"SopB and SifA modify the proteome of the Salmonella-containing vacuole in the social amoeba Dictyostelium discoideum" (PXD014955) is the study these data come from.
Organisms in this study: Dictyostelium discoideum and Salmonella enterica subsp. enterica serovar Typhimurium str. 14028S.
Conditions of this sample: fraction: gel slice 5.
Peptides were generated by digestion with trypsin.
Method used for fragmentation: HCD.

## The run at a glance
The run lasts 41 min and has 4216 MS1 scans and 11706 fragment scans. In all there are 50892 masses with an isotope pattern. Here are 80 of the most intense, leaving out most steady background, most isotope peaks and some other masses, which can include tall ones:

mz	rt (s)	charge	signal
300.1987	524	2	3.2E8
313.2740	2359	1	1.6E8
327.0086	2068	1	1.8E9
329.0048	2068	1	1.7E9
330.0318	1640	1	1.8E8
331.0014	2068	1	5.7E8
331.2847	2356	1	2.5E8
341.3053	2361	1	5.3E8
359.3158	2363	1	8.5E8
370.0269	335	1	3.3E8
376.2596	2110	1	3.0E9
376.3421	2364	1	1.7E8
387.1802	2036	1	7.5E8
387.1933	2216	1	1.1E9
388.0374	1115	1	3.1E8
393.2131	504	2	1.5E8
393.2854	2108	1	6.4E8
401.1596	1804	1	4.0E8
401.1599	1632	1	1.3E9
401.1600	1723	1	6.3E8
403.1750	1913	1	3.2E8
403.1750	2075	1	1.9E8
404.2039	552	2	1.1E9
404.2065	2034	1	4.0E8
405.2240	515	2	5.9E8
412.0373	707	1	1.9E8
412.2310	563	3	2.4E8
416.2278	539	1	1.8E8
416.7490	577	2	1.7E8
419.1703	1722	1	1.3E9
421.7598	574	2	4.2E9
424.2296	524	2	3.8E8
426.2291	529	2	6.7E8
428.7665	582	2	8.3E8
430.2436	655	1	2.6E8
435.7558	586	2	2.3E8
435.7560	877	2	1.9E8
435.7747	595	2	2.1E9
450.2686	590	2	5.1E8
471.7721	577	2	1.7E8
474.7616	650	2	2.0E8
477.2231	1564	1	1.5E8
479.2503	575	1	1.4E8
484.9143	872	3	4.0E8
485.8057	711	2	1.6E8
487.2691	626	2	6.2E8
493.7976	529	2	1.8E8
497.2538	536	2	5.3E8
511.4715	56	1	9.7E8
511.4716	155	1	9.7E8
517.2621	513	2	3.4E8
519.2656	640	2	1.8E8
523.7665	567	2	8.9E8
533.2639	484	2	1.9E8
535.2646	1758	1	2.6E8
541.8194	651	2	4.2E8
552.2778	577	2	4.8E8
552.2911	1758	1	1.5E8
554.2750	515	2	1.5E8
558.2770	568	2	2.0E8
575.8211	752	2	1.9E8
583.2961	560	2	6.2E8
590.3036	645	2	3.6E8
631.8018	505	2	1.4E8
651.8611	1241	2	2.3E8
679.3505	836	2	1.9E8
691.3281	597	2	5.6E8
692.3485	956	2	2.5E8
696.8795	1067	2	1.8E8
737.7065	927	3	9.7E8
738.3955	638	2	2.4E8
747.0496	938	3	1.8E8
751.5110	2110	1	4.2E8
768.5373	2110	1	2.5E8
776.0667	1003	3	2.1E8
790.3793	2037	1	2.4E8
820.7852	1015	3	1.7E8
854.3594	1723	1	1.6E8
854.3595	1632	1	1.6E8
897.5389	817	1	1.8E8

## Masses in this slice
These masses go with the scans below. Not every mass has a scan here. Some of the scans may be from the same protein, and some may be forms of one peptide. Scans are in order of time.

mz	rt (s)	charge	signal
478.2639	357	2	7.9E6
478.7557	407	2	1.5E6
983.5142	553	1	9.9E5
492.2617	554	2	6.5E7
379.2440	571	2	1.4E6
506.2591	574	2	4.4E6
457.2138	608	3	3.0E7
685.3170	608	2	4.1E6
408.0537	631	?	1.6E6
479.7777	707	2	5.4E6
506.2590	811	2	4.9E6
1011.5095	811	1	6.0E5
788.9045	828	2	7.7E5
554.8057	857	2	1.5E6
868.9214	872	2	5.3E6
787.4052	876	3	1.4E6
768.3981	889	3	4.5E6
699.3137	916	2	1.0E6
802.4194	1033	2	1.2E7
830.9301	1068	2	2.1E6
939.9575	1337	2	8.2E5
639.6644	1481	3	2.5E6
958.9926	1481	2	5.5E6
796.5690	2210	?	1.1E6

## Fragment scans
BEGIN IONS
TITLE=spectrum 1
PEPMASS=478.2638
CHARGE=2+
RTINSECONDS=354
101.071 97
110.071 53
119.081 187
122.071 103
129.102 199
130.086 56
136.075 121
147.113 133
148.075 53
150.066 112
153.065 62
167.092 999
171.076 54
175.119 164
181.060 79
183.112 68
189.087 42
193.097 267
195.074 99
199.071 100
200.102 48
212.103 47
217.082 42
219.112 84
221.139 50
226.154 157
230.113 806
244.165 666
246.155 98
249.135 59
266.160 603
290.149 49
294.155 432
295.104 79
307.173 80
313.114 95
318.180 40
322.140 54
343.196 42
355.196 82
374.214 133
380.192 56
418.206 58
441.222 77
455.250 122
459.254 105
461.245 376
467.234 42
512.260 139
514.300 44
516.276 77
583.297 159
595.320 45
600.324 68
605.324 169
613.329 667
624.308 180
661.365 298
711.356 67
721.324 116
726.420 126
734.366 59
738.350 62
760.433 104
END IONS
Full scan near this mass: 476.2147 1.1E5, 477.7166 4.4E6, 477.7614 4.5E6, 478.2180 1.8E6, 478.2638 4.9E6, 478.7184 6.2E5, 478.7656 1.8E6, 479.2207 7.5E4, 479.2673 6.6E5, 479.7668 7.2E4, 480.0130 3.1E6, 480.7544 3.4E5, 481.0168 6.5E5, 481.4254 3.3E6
Fragment assignments: 147.113 = y1+ | 459.254 = y4+ | 516.276 = y5+ | 613.329 = y6+ | 726.420 = y7+ | 230.113 = b2+ | 343.196 = b3+ | 129.102 = y1-H2O+ | 130.086 = y1-NH3+ | 595.320 = y6-H2O+ | 355.196 = y7-NH3++ | 212.103 = b2-H2O+ | 380.192 = internal PGPQ | 101.071 = imm. Q
Putative peptide: TQIPGPQSK - 99%

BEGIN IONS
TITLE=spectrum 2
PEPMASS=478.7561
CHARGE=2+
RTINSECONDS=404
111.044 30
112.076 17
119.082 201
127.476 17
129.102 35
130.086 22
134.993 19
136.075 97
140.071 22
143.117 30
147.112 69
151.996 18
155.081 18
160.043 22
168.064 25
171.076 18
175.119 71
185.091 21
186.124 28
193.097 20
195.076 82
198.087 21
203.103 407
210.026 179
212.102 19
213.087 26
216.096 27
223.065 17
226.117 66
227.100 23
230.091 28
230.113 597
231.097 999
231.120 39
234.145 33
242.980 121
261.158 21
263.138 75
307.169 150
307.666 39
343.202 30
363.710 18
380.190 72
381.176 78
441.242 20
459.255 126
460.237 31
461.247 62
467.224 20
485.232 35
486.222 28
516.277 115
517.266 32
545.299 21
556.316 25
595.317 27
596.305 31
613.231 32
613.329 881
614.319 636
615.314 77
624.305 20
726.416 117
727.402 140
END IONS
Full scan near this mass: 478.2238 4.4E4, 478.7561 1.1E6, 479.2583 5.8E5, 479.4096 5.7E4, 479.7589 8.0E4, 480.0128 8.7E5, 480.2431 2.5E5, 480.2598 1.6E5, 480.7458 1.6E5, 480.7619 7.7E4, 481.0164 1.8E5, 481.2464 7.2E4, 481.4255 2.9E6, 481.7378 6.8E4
Compared with scan 1, this peptide measures about 0.98 Da heavier. The peaks in common include scan 1's y1+, y4+, y5+, y6+ and y7+. Shifted by that mass: scan 1's b2+ to 231.097.
Fragment assignments: 147.112 = y1+ | 234.145 = y2+ | 459.255 = y4+ | 516.277 = y5+ | 613.329 = y6+ | 307.169 = y6++ | 726.416 = y7+ | 363.710 = y7++ | 231.097 = b2+ | 129.102 = y1-H2O+ | 130.086 = y1-NH3+ | 441.242 = y4-H2O+ | 596.305 = y6-NH3+ | 213.087 = b2-H2O+ | 203.103 = a2+ | 155.081 = internal PG | 198.087 = internal QS-H2O | 216.096 = internal QS | 226.117 = internal PQ | 380.190 = internal PGPQ | 467.224 = internal PGPQS
Putative peptide: TQ[Deamidated]IPGPQSK - 85%; or TQIPGPQSK with an M+1 precursor - 10%
Deamidation and a 13C precursor both add about 1 Da.

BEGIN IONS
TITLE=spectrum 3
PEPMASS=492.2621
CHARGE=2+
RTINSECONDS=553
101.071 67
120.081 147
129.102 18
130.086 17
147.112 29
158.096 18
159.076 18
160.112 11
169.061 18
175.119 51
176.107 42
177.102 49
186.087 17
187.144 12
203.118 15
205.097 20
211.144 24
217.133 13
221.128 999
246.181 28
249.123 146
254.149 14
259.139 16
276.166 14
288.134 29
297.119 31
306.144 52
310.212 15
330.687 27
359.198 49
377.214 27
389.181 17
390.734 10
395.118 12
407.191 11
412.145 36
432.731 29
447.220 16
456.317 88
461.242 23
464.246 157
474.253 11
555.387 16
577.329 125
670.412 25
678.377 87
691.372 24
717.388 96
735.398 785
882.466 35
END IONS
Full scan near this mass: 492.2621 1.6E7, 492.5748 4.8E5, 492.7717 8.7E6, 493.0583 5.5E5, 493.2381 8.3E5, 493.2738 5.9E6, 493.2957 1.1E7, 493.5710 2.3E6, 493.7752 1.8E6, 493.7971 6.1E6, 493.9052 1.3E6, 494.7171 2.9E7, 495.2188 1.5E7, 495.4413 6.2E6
Fragment assignments: 175.119 = y1+ | 276.166 = y2+ | 377.214 = y3+ | 464.246 = y4+ | 577.329 = y5+ | 678.377 = y6+ | 735.398 = y7+ | 882.466 = y8+ | 249.123 = b2+ | 306.144 = b3+ | 407.191 = b4+ | 259.139 = y2-NH3+ | 447.220 = y4-NH3+ | 330.687 = y6-H2O++ | 717.388 = y7-H2O+ | 432.731 = y8-H2O++ | 288.134 = b3-H2O+ | 389.181 = b4-H2O+ | 221.128 = a2+ | 159.076 = internal GT | 177.102 = internal FG-CO | 205.097 = internal FG | 120.081 = imm. F
Putative peptide: TFGTLSTTR - 99%

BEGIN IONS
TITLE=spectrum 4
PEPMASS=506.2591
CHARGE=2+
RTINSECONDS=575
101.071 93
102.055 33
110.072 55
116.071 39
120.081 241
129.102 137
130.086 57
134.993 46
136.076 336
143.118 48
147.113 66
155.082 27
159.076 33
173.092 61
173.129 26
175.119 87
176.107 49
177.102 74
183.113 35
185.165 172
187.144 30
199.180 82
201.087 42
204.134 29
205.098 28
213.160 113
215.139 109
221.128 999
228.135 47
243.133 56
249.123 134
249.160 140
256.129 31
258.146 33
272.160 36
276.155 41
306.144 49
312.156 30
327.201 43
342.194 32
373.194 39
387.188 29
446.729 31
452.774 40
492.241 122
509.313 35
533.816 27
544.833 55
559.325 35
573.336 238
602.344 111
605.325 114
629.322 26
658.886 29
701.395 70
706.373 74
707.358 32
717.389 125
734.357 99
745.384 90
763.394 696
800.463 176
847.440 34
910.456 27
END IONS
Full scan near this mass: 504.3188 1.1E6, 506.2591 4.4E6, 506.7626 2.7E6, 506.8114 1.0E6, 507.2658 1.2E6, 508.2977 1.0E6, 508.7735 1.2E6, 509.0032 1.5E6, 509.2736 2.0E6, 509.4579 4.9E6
Fragment assignments: 175.119 = y1+ | 492.241 = y4+ | 605.325 = y5+ | 706.373 = y6+ | 763.394 = y7+ | 910.456 = y8+ | 249.123 = b2+ | 306.144 = b3+ | 745.384 = y7-H2O+ | 373.194 = y7-H2O++ | 446.729 = y8-H2O++ | 221.128 = a2+ | 159.076 = internal GT | 177.102 = internal FG-CO | 187.144 = internal TL-CO | 205.098 = internal FG | 215.139 = internal TL | 272.160 = internal GTL | 387.188 = internal GTLS[Formyl] | 120.081 = imm. F
Putative peptide: TFGTLS[Formyl]TTR - 50%; or TFGTLST[Formyl]TR - 20%; or TFGTLSTT[Formyl]R - 20%
Too few site-determining ions to place the modification firmly.

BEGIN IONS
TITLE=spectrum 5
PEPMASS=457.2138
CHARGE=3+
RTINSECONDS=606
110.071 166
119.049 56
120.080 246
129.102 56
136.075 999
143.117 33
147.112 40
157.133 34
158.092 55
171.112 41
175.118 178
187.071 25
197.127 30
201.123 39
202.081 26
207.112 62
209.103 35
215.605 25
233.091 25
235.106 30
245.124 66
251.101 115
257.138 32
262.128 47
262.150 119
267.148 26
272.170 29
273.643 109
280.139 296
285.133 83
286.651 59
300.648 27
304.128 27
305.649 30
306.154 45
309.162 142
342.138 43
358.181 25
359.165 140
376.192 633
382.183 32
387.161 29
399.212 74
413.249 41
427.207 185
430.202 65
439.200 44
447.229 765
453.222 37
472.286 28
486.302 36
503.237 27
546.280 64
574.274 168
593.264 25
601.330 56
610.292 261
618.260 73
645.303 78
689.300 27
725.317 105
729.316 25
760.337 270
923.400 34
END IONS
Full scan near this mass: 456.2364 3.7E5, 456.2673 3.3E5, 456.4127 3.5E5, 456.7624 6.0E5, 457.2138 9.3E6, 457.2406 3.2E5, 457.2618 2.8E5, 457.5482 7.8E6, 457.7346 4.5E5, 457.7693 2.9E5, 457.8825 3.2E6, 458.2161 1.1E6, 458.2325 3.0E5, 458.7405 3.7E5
Fragment assignments: 175.118 = y1+ | 262.150 = y2+ | 376.192 = y3+ | 447.229 = y4+ | 610.292 = y5+ | 305.649 = y5++ | 725.317 = y6+ | 280.139 = b3+ | 427.207 = b4+ | 574.274 = b5+ | 760.337 = b7+ | 923.400 = b8+ | 158.092 = y1-NH3+ | 245.124 = y2-NH3+ | 358.181 = y3-H2O+ | 359.165 = y3-NH3+ | 430.202 = y4-NH3+ | 215.605 = y4-NH3++ | 593.264 = y5-NH3+ | 262.128 = b3-H2O+ | 399.212 = a4+ | 546.280 = a5+ | 187.071 = internal AD | 202.081 = internal NS | 207.112 = internal YA-CO | 209.103 = internal AH | 235.106 = internal YA | 257.138 = internal HF-CO | 285.133 = internal HF | 503.237 = internal AHFF | 110.071 = imm. H | 120.080 = imm. F | 136.075 = imm. Y
Putative peptide: AAHFFADYANSR - 99%

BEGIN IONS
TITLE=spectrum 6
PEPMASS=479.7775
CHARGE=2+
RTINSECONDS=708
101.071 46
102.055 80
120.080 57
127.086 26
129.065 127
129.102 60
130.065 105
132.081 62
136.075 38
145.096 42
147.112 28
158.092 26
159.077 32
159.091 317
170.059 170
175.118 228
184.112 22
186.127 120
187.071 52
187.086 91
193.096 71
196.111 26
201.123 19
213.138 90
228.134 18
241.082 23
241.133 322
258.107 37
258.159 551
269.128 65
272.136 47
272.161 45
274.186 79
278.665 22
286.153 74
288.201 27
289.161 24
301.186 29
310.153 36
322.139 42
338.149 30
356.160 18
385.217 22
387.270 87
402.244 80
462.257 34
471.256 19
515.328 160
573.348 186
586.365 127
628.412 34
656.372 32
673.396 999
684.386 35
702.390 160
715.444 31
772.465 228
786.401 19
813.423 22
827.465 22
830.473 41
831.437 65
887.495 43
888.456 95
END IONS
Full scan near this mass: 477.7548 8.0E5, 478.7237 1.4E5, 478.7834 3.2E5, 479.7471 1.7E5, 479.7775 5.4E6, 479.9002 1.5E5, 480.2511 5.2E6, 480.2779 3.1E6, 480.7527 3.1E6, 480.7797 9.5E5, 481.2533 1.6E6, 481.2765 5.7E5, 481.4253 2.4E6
Fragment assignments: 175.118 = y1+ | 289.161 = y2+ | 402.244 = y3+ | 515.328 = y4+ | 586.365 = y5+ | 673.396 = y6+ | 772.465 = y7+ | 286.153 = b2+ | 158.092 = y1-NH3+ | 272.136 = y2-NH3+ | 385.217 = y3-NH3+ | 656.372 = y6-NH3+ | 258.159 = a2+ | 159.077 = internal SA | 228.134 = internal IN | 272.161 = internal SAI | 159.091 = imm. W
Putative peptide: WVSAIINR - 99%

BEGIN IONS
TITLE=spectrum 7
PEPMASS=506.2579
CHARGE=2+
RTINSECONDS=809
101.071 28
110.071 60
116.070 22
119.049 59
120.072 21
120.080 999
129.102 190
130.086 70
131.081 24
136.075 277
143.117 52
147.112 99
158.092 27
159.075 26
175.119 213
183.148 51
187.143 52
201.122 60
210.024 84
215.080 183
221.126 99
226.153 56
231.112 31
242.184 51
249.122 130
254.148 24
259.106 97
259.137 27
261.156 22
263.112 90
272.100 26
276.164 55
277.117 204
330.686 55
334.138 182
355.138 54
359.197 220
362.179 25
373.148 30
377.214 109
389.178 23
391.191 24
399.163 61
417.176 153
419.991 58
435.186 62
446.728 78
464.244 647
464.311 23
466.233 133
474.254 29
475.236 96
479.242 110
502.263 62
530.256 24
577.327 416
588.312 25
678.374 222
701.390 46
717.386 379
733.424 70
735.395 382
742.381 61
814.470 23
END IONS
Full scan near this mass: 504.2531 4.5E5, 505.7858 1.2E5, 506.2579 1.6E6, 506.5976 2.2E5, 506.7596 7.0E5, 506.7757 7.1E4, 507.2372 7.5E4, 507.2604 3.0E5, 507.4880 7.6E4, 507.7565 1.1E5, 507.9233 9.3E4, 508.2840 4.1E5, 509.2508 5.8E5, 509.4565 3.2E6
Against scan 3, the neutral mass is about 27.99 Da heavier. The peaks in common include scan 3's y1+, y2+, y3+, y4+, y5+, y6+ and y7+. Moved by the same mass: scan 3's b2+ to 277.117, b3+ to 334.138, b4+ to 435.186.
Fragment assignments: 175.119 = y1+ | 276.164 = y2+ | 377.214 = y3+ | 464.244 = y4+ | 577.327 = y5+ | 678.374 = y6+ | 735.395 = y7+ | 277.117 = b2+ | 334.138 = b3+ | 435.186 = b4+ | 158.092 = y1-NH3+ | 259.137 = y2-NH3+ | 330.686 = y6-H2O++ | 717.386 = y7-H2O+ | 259.106 = b2-H2O+ | 417.176 = b4-H2O+ | 530.256 = b5-H2O+ | 249.122 = a2+ | 131.081 = internal GT-CO | 159.075 = internal GT | 201.122 = internal LS | 120.080 = imm. F
Putative peptide: [Formyl]-TFGTLSTTR - 85%

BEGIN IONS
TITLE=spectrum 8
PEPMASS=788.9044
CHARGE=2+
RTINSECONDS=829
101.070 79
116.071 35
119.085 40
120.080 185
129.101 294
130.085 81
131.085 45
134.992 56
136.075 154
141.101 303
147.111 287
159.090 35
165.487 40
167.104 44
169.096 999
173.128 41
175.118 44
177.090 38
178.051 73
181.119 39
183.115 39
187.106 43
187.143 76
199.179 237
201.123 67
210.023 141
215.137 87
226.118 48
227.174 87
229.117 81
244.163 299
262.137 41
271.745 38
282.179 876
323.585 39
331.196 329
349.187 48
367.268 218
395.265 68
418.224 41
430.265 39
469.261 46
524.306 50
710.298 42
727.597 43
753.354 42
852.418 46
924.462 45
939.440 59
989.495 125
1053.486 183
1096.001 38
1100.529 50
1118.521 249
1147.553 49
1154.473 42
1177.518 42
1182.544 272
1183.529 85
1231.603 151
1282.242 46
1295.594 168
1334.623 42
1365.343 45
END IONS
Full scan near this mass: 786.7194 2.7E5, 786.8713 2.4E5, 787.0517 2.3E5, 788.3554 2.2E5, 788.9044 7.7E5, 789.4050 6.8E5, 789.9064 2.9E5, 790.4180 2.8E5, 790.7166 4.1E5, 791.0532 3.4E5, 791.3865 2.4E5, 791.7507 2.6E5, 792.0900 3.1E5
Fragment assignments: 147.111 = y1+ | 244.163 = y2+ | 331.196 = y3+ | 430.265 = y4+ | 852.418 = y7+ | 939.440 = y8+ | 1053.486 = y9+ | 1182.544 = y10+ | 169.096 = b2+ | 282.179 = b3+ | 395.265 = b4+ | 524.306 = b5+ | 1147.553 = b10+ | 129.101 = y1-H2O+ | 130.085 = y1-NH3+ | 989.495 = y9-CH4SO+ | 141.101 = a2+ | 367.268 = a4+ | 187.106 = internal VS | 199.179 = internal LI-CO | 227.174 = internal LI | 101.070 = imm. Q | 120.080 = imm. F
Putative peptide: PALIENSFM[Oxidation]QVSPK - 99%

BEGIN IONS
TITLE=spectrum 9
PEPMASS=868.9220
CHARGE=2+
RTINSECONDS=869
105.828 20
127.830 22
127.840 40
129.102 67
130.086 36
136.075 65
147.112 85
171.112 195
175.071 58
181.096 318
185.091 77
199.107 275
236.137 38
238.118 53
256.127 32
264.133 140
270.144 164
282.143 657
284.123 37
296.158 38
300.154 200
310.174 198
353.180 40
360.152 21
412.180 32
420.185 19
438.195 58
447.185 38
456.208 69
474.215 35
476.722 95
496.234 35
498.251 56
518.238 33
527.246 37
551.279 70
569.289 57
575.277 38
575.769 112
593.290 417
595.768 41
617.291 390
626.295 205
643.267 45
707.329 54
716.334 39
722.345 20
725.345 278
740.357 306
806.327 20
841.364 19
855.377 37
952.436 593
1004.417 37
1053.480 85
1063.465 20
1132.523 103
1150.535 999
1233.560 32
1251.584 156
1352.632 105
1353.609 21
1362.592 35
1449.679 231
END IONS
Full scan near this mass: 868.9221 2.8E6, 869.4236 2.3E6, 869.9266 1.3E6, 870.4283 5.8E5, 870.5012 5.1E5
Fragment assignments: 147.112 = y1+ | 310.174 = y2+ | 496.234 = y4+ | 593.290 = y5+ | 740.357 = y6+ | 855.377 = y7+ | 952.436 = y8+ | 476.722 = y8++ | 1053.480 = y9+ | 527.246 = y9++ | 1150.535 = y10+ | 575.769 = y10++ | 1251.584 = y11+ | 626.295 = y11++ | 1352.632 = y12+ | 1449.679 = y13+ | 725.345 = y13++ | 175.071 = b2+ | 129.102 = y1-H2O+ | 130.086 = y1-NH3+ | 575.277 = y5-H2O+ | 722.345 = y6-H2O+ | 518.238 = y9-H2O++ | 1132.523 = y10-H2O+ | 617.291 = y11-H2O++ | 716.334 = y13-H2O++ | 270.144 = b3-H2O+ | 569.289 = b6-H2O+ | 171.112 = internal PT-CO | 181.096 = internal PT-H2O | 199.107 = internal PT | 282.143 = internal PTT-H2O | 284.123 = internal PGE | 296.158 = internal PTP | 300.154 = internal PTT | 360.152 = internal PDF | 447.185 = internal PGEY | 498.251 = internal PTTPT | 643.267 = internal PDFPGE | 136.075 = imm. Y
Putative peptide: SSIPTTPTPDFPGEYK - 99%

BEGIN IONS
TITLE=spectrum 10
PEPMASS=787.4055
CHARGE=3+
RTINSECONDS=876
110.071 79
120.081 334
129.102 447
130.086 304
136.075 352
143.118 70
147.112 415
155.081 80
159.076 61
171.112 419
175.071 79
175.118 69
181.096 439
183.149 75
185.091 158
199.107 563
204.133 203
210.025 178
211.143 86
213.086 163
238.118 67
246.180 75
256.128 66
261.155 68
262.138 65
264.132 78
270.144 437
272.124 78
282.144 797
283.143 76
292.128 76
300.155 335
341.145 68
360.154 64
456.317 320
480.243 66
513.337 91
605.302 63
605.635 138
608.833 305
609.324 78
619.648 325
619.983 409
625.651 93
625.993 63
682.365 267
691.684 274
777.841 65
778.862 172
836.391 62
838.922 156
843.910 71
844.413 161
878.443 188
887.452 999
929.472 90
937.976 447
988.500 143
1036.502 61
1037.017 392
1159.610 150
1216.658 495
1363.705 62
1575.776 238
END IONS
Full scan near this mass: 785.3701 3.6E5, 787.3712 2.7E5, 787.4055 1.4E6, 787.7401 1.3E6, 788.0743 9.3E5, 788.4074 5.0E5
Fragment assignments: 147.112 = y1+ | 246.180 = y2+ | 456.317 = y4+ | 1216.658 = y10+ | 608.833 = y10++ | 1363.705 = y11+ | 682.365 = y11++ | 1575.776 = y13+ | 838.922 = y14++ | 887.452 = y15++ | 937.976 = y16++ | 988.500 = y17++ | 1037.017 = y18++ | 691.684 = y18+++ | 175.071 = b2+ | 129.102 = y1-H2O+ | 130.086 = y1-NH3+ | 878.443 = y15-H2O++ | 929.472 = y16-NH3++ | 270.144 = b3-H2O+ | 155.081 = internal PG | 171.112 = internal PT-CO | 181.096 = internal PT-H2O | 183.149 = internal IP-CO | 185.091 = internal PD-CO | 199.107 = internal PT | 211.143 = internal IP | 213.086 = internal PD | 282.144 = internal PTT-H2O | 300.155 = internal PTT | 360.154 = internal PDF | 120.081 = imm. F | 136.075 = imm. Y
Putative peptide: SSIPTTPTPDFPGEYKE[Carbamidomethyl]PIVK - 30%; or SSIPTTPTPDFPGE[Carbamidomethyl]YKEPIVK - 30%; or SSIPTTPTPDFPGEYK[Carbamidomethyl]EPIVK - 15%
Too few site-determining ions to place the modification firmly.

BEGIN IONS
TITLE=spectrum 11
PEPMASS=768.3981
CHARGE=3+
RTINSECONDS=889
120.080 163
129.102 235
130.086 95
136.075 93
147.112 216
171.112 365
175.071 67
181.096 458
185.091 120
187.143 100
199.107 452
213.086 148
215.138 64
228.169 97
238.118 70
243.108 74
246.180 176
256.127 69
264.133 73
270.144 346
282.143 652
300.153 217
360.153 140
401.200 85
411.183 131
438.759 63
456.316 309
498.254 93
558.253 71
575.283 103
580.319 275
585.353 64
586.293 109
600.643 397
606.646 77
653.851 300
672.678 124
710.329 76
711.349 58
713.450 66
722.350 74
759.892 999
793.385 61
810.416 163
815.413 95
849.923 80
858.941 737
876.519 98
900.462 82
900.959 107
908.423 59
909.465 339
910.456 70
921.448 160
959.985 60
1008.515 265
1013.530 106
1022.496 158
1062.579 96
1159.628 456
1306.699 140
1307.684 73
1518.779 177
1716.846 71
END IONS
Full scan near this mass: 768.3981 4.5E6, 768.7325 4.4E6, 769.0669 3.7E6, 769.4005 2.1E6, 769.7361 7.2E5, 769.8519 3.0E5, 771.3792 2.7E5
Against scan 9, the neutral mass is about 566.34 Da heavier. Recurring here: scan 9's b2+ and y1+. Moved by the same mass: that scan's y2+ to 876.519 (y7+ here), y4+ to 1062.579 (y9+ here), y5+ to 1159.628 (y10+ here), y6+ to 1306.699 (y11+ here), y8+ to 1518.779 (y13+ here).
Fragment assignments: 147.112 = y1+ | 246.180 = y2+ | 456.316 = y4+ | 585.353 = y5+ | 713.450 = y6+ | 876.519 = y7+ | 438.759 = y7++ | 1062.579 = y9+ | 1159.628 = y10+ | 580.319 = y10++ | 1306.699 = y11+ | 653.851 = y11++ | 1518.779 = y13+ | 759.892 = y13++ | 810.416 = y14++ | 858.941 = y15++ | 909.465 = y16++ | 959.985 = y17++ | 1008.515 = y18++ | 672.678 = y18+++ | 175.071 = b2+ | 129.102 = y1-H2O+ | 130.086 = y1-NH3+ | 228.169 = y2-H2O+ | 900.462 = y16-H2O++ | 900.959 = y16-NH3++ | 270.144 = b3-H2O+ | 171.112 = internal PT-CO | 181.096 = internal PT-H2O | 185.091 = internal PD-CO | 199.107 = internal PT | 213.086 = internal PD | 282.143 = internal PTT-H2O | 300.153 = internal PTT | 360.153 = internal PDF | 401.200 = internal TTPT | 411.183 = internal PTPD | 498.254 = internal PTTPT | 558.253 = internal PTPDF | 575.283 = internal PGEYK | 120.080 = imm. F | 136.075 = imm. Y
Putative peptide: SSIPTTPTPDFPGEYKEPIVK - 99%

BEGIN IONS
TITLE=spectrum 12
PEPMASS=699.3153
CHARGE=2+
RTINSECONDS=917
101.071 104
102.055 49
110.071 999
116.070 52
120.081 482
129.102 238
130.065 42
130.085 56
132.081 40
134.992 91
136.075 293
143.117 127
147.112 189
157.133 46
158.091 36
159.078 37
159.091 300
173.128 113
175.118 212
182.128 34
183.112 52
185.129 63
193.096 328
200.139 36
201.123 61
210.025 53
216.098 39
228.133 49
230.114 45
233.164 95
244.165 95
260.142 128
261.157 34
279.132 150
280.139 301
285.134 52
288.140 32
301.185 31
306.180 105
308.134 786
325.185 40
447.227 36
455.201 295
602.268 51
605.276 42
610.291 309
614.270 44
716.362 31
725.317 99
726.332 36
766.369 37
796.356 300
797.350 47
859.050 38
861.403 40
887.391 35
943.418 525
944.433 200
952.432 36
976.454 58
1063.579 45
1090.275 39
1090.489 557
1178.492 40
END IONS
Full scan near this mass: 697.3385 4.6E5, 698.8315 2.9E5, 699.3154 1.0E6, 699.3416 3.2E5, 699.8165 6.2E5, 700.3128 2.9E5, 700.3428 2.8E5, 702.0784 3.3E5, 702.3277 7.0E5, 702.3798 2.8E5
Against scan 5, the neutral mass is about 28.00 Da heavier. Recurring here: that scan's y1+, y4+, y5+ and y6+. Shifted by that mass: scan 5's b3+ to 308.134, b4+ to 455.201, b5+ to 602.268.
Fragment assignments: 175.118 = y1+ | 447.227 = y4+ | 610.291 = y5+ | 725.317 = y6+ | 796.356 = y7+ | 943.418 = y8+ | 1090.489 = y9+ | 308.134 = b3+ | 455.201 = b4+ | 602.268 = b5+ | 158.091 = y1-NH3+ | 605.276 = y10-H2O++ | 280.139 = a3+ | 285.134 = internal HF | 110.071 = imm. H | 120.081 = imm. F | 136.075 = imm. Y
Putative peptide: [Formyl]-AAHFFADYANSR - 85%

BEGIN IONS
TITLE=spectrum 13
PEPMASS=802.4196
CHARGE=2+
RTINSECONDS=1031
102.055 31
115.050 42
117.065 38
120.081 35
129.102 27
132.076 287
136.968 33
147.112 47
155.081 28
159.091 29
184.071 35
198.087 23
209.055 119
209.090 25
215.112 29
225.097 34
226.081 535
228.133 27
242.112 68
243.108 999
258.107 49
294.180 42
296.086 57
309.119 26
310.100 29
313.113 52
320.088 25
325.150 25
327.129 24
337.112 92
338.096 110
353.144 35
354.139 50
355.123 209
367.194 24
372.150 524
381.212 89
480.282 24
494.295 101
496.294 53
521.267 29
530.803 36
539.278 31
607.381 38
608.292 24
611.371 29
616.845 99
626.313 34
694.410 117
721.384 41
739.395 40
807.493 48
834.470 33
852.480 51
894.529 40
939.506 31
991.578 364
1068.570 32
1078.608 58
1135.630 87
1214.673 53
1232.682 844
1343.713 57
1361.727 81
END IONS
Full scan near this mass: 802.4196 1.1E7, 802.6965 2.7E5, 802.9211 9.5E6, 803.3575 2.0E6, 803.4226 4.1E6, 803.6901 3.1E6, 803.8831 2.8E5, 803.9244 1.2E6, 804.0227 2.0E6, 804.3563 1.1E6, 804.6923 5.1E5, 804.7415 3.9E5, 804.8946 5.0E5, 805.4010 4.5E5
Fragment assignments: 147.112 = y1+ | 294.180 = y2+ | 381.212 = y3+ | 494.295 = y4+ | 607.381 = y5+ | 694.410 = y6+ | 807.493 = y7+ | 894.529 = y8+ | 991.578 = y9+ | 496.294 = y9++ | 1078.608 = y10+ | 1135.630 = y11+ | 1232.682 = y12+ | 616.845 = y12++ | 1361.727 = y13+ | 243.108 = b2+ | 372.150 = b3+ | 129.102 = y1-H2O+ | 530.803 = y10-H2O++ | 1214.673 = y12-H2O+ | 1343.713 = y13-H2O+ | 225.097 = b2-H2O+ | 226.081 = b2-NH3+ | 354.139 = b3-H2O+ | 355.123 = b3-NH3+ | 215.112 = a2+ | 155.081 = internal PG | 242.112 = internal PGS | 258.107 = internal QE | 539.278 = internal PGSPSL | 611.371 = internal PSLSIL | 102.055 = imm. E | 120.081 = imm. F
Putative peptide: NQEPGSPSLSILSFK - 99%

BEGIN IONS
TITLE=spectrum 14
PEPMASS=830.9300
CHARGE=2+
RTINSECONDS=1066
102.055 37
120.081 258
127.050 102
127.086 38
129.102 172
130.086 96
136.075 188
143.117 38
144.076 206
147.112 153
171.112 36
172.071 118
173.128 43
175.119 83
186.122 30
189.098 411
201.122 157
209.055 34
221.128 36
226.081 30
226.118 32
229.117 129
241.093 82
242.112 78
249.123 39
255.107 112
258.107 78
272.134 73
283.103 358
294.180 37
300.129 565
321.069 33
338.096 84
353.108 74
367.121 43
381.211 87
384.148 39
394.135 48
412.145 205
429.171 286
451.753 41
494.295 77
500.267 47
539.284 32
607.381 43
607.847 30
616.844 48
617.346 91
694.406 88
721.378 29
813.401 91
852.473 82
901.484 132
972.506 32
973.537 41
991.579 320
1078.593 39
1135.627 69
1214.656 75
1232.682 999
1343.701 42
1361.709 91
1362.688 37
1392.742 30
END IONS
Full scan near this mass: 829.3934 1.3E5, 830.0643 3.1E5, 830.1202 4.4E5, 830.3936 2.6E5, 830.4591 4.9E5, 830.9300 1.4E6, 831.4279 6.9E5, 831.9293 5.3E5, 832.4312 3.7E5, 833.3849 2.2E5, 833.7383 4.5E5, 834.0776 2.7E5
Compared with scan 13, the neutral mass is about 57.02 Da heavier. The peaks in common include scan 13's y3+, y4+, y5+, y6+, y9+, y11+, y12+ and y12++. Shifted by that mass: scan 13's b2+ to 300.129, b3+ to 429.171.
Fragment assignments: 147.112 = y1+ | 294.180 = y2+ | 381.211 = y3+ | 494.295 = y4+ | 607.381 = y5+ | 694.406 = y6+ | 991.579 = y9+ | 1135.627 = y11+ | 1232.682 = y12+ | 616.844 = y12++ | 172.071 = b1+ | 300.129 = b2+ | 429.171 = b3+ | 129.102 = y1-H2O+ | 130.086 = y1-NH3+ | 1343.701 = y13-H2O+ | 283.103 = b2-NH3+ | 412.145 = b3-NH3+ | 144.076 = a1+ | 272.134 = a2+ | 173.128 = internal SL-CO | 201.122 = internal SL | 242.112 = internal PGS | 258.107 = internal QE | 102.055 = imm. E | 120.081 = imm. F
Putative peptide: [Carbamidomethyl]-NQEPGSPSLSILSFK - 85%

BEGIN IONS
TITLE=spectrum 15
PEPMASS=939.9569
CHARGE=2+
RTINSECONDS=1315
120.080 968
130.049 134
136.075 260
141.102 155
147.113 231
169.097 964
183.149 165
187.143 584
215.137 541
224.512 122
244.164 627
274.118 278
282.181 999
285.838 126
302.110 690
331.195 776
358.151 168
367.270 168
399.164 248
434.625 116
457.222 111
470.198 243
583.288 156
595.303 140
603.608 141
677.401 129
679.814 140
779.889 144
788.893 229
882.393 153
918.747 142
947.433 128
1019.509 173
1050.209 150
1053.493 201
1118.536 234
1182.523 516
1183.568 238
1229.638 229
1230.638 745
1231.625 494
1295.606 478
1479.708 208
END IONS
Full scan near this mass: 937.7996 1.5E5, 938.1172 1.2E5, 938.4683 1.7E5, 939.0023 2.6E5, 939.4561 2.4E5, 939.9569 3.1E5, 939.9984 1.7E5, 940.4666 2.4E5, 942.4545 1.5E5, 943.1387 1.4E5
Fragment assignments: 147.113 = y1+ | 244.164 = y2+ | 331.195 = y3+ | 1053.493 = y9+ | 1182.523 = y10+ | 1295.606 = y11+ | 1479.708 = y13+ | 788.893 = y14++ | 302.110 = b2+ | 399.164 = b3+ | 470.198 = b4+ | 583.288 = b5+ | 1118.536 = y10-CH4SO+ | 1231.625 = y11-CH4SO+ | 779.889 = y14-H2O++ | 274.118 = a2+ | 141.102 = internal PA-CO | 169.097 = internal PA | 282.181 = internal PAL | 120.080 = imm. F
Putative peptide: DWPALIENSFM[Oxidation]QVSPK with an M+1 precursor - 99%

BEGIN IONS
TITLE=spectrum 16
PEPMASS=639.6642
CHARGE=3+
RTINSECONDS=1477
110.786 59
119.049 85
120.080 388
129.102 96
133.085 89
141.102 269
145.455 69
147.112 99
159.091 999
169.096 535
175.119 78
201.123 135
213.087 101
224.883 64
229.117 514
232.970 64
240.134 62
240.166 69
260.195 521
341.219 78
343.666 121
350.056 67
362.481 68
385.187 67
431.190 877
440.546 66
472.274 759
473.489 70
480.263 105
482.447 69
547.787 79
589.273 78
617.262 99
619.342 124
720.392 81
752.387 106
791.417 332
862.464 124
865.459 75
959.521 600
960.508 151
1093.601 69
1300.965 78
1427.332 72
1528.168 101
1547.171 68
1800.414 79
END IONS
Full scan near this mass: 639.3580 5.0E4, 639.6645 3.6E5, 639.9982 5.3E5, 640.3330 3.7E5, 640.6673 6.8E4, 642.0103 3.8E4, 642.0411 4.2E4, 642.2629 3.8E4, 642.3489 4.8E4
Fragment assignments: 147.112 = y1+ | 260.195 = y2+ | 472.274 = y4+ | 619.342 = y5+ | 720.392 = y6+ | 791.417 = y7+ | 862.464 = y8+ | 959.521 = y9+ | 480.263 = y9++ | 229.117 = b2+ | 129.102 = y1-H2O+ | 201.123 = a2+ | 141.102 = internal PA-CO | 169.096 = internal PA | 213.087 = internal PD | 240.134 = internal PAA | 431.190 = internal PAFD | 120.080 = imm. F | 159.091 = imm. W
Putative peptide: LDIPAFDWPAATFPDLK - 99%

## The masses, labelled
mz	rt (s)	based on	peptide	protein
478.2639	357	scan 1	TQIPGPQSK	gabT
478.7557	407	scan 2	TQ[Deamidated]IPGPQSK	gabT
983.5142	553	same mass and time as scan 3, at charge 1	TFGTLSTTR	gabT
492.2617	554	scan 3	TFGTLSTTR	gabT
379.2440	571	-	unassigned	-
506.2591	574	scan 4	TFGTLS[Formyl]TTR (site uncertain)	gabT
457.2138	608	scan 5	AAHFFADYANSR	gabT
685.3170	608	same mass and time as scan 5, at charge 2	AAHFFADYANSR	gabT
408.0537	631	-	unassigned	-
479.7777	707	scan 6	WVSAIINR	gabT
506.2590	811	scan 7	[Formyl]-TFGTLSTTR	gabT
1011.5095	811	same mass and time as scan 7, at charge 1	[Formyl]-TFGTLSTTR	gabT
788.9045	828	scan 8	PALIENSFM[Oxidation]QVSPK	gabT
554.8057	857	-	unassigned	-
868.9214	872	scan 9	SSIPTTPTPDFPGEYK	gabT
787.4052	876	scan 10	SSIPTTPTPDFPGEYKE[Carbamidomethyl]PIVK (only a guess)	gabT, if the peptide is right
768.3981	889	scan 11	SSIPTTPTPDFPGEYKEPIVK	gabT
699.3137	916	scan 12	[Formyl]-AAHFFADYANSR	gabT
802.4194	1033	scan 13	NQEPGSPSLSILSFK	gabT
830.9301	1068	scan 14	[Carbamidomethyl]-NQEPGSPSLSILSFK	gabT
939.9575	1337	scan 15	DWPALIENSFM[Oxidation]QVSPK with an M+1 precursor	gabT
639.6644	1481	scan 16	LDIPAFDWPAATFPDLK	gabT
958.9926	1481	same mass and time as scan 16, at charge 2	LDIPAFDWPAATFPDLK	gabT
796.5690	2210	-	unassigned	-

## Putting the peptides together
- Scans 1, 2, 3, 4, 5, 6, 7, 8, 9, 11, 12, 13, 14, 15 and 16: 10 peptides of 4-aminobutyrate aminotransferase (gabT, Q55FI1). These scans cover residues 23-52, 66-77, 117-124, 134-149, 196-210, 217-225 and 232-248 of its 495 residues. Scan 10 may belong here too.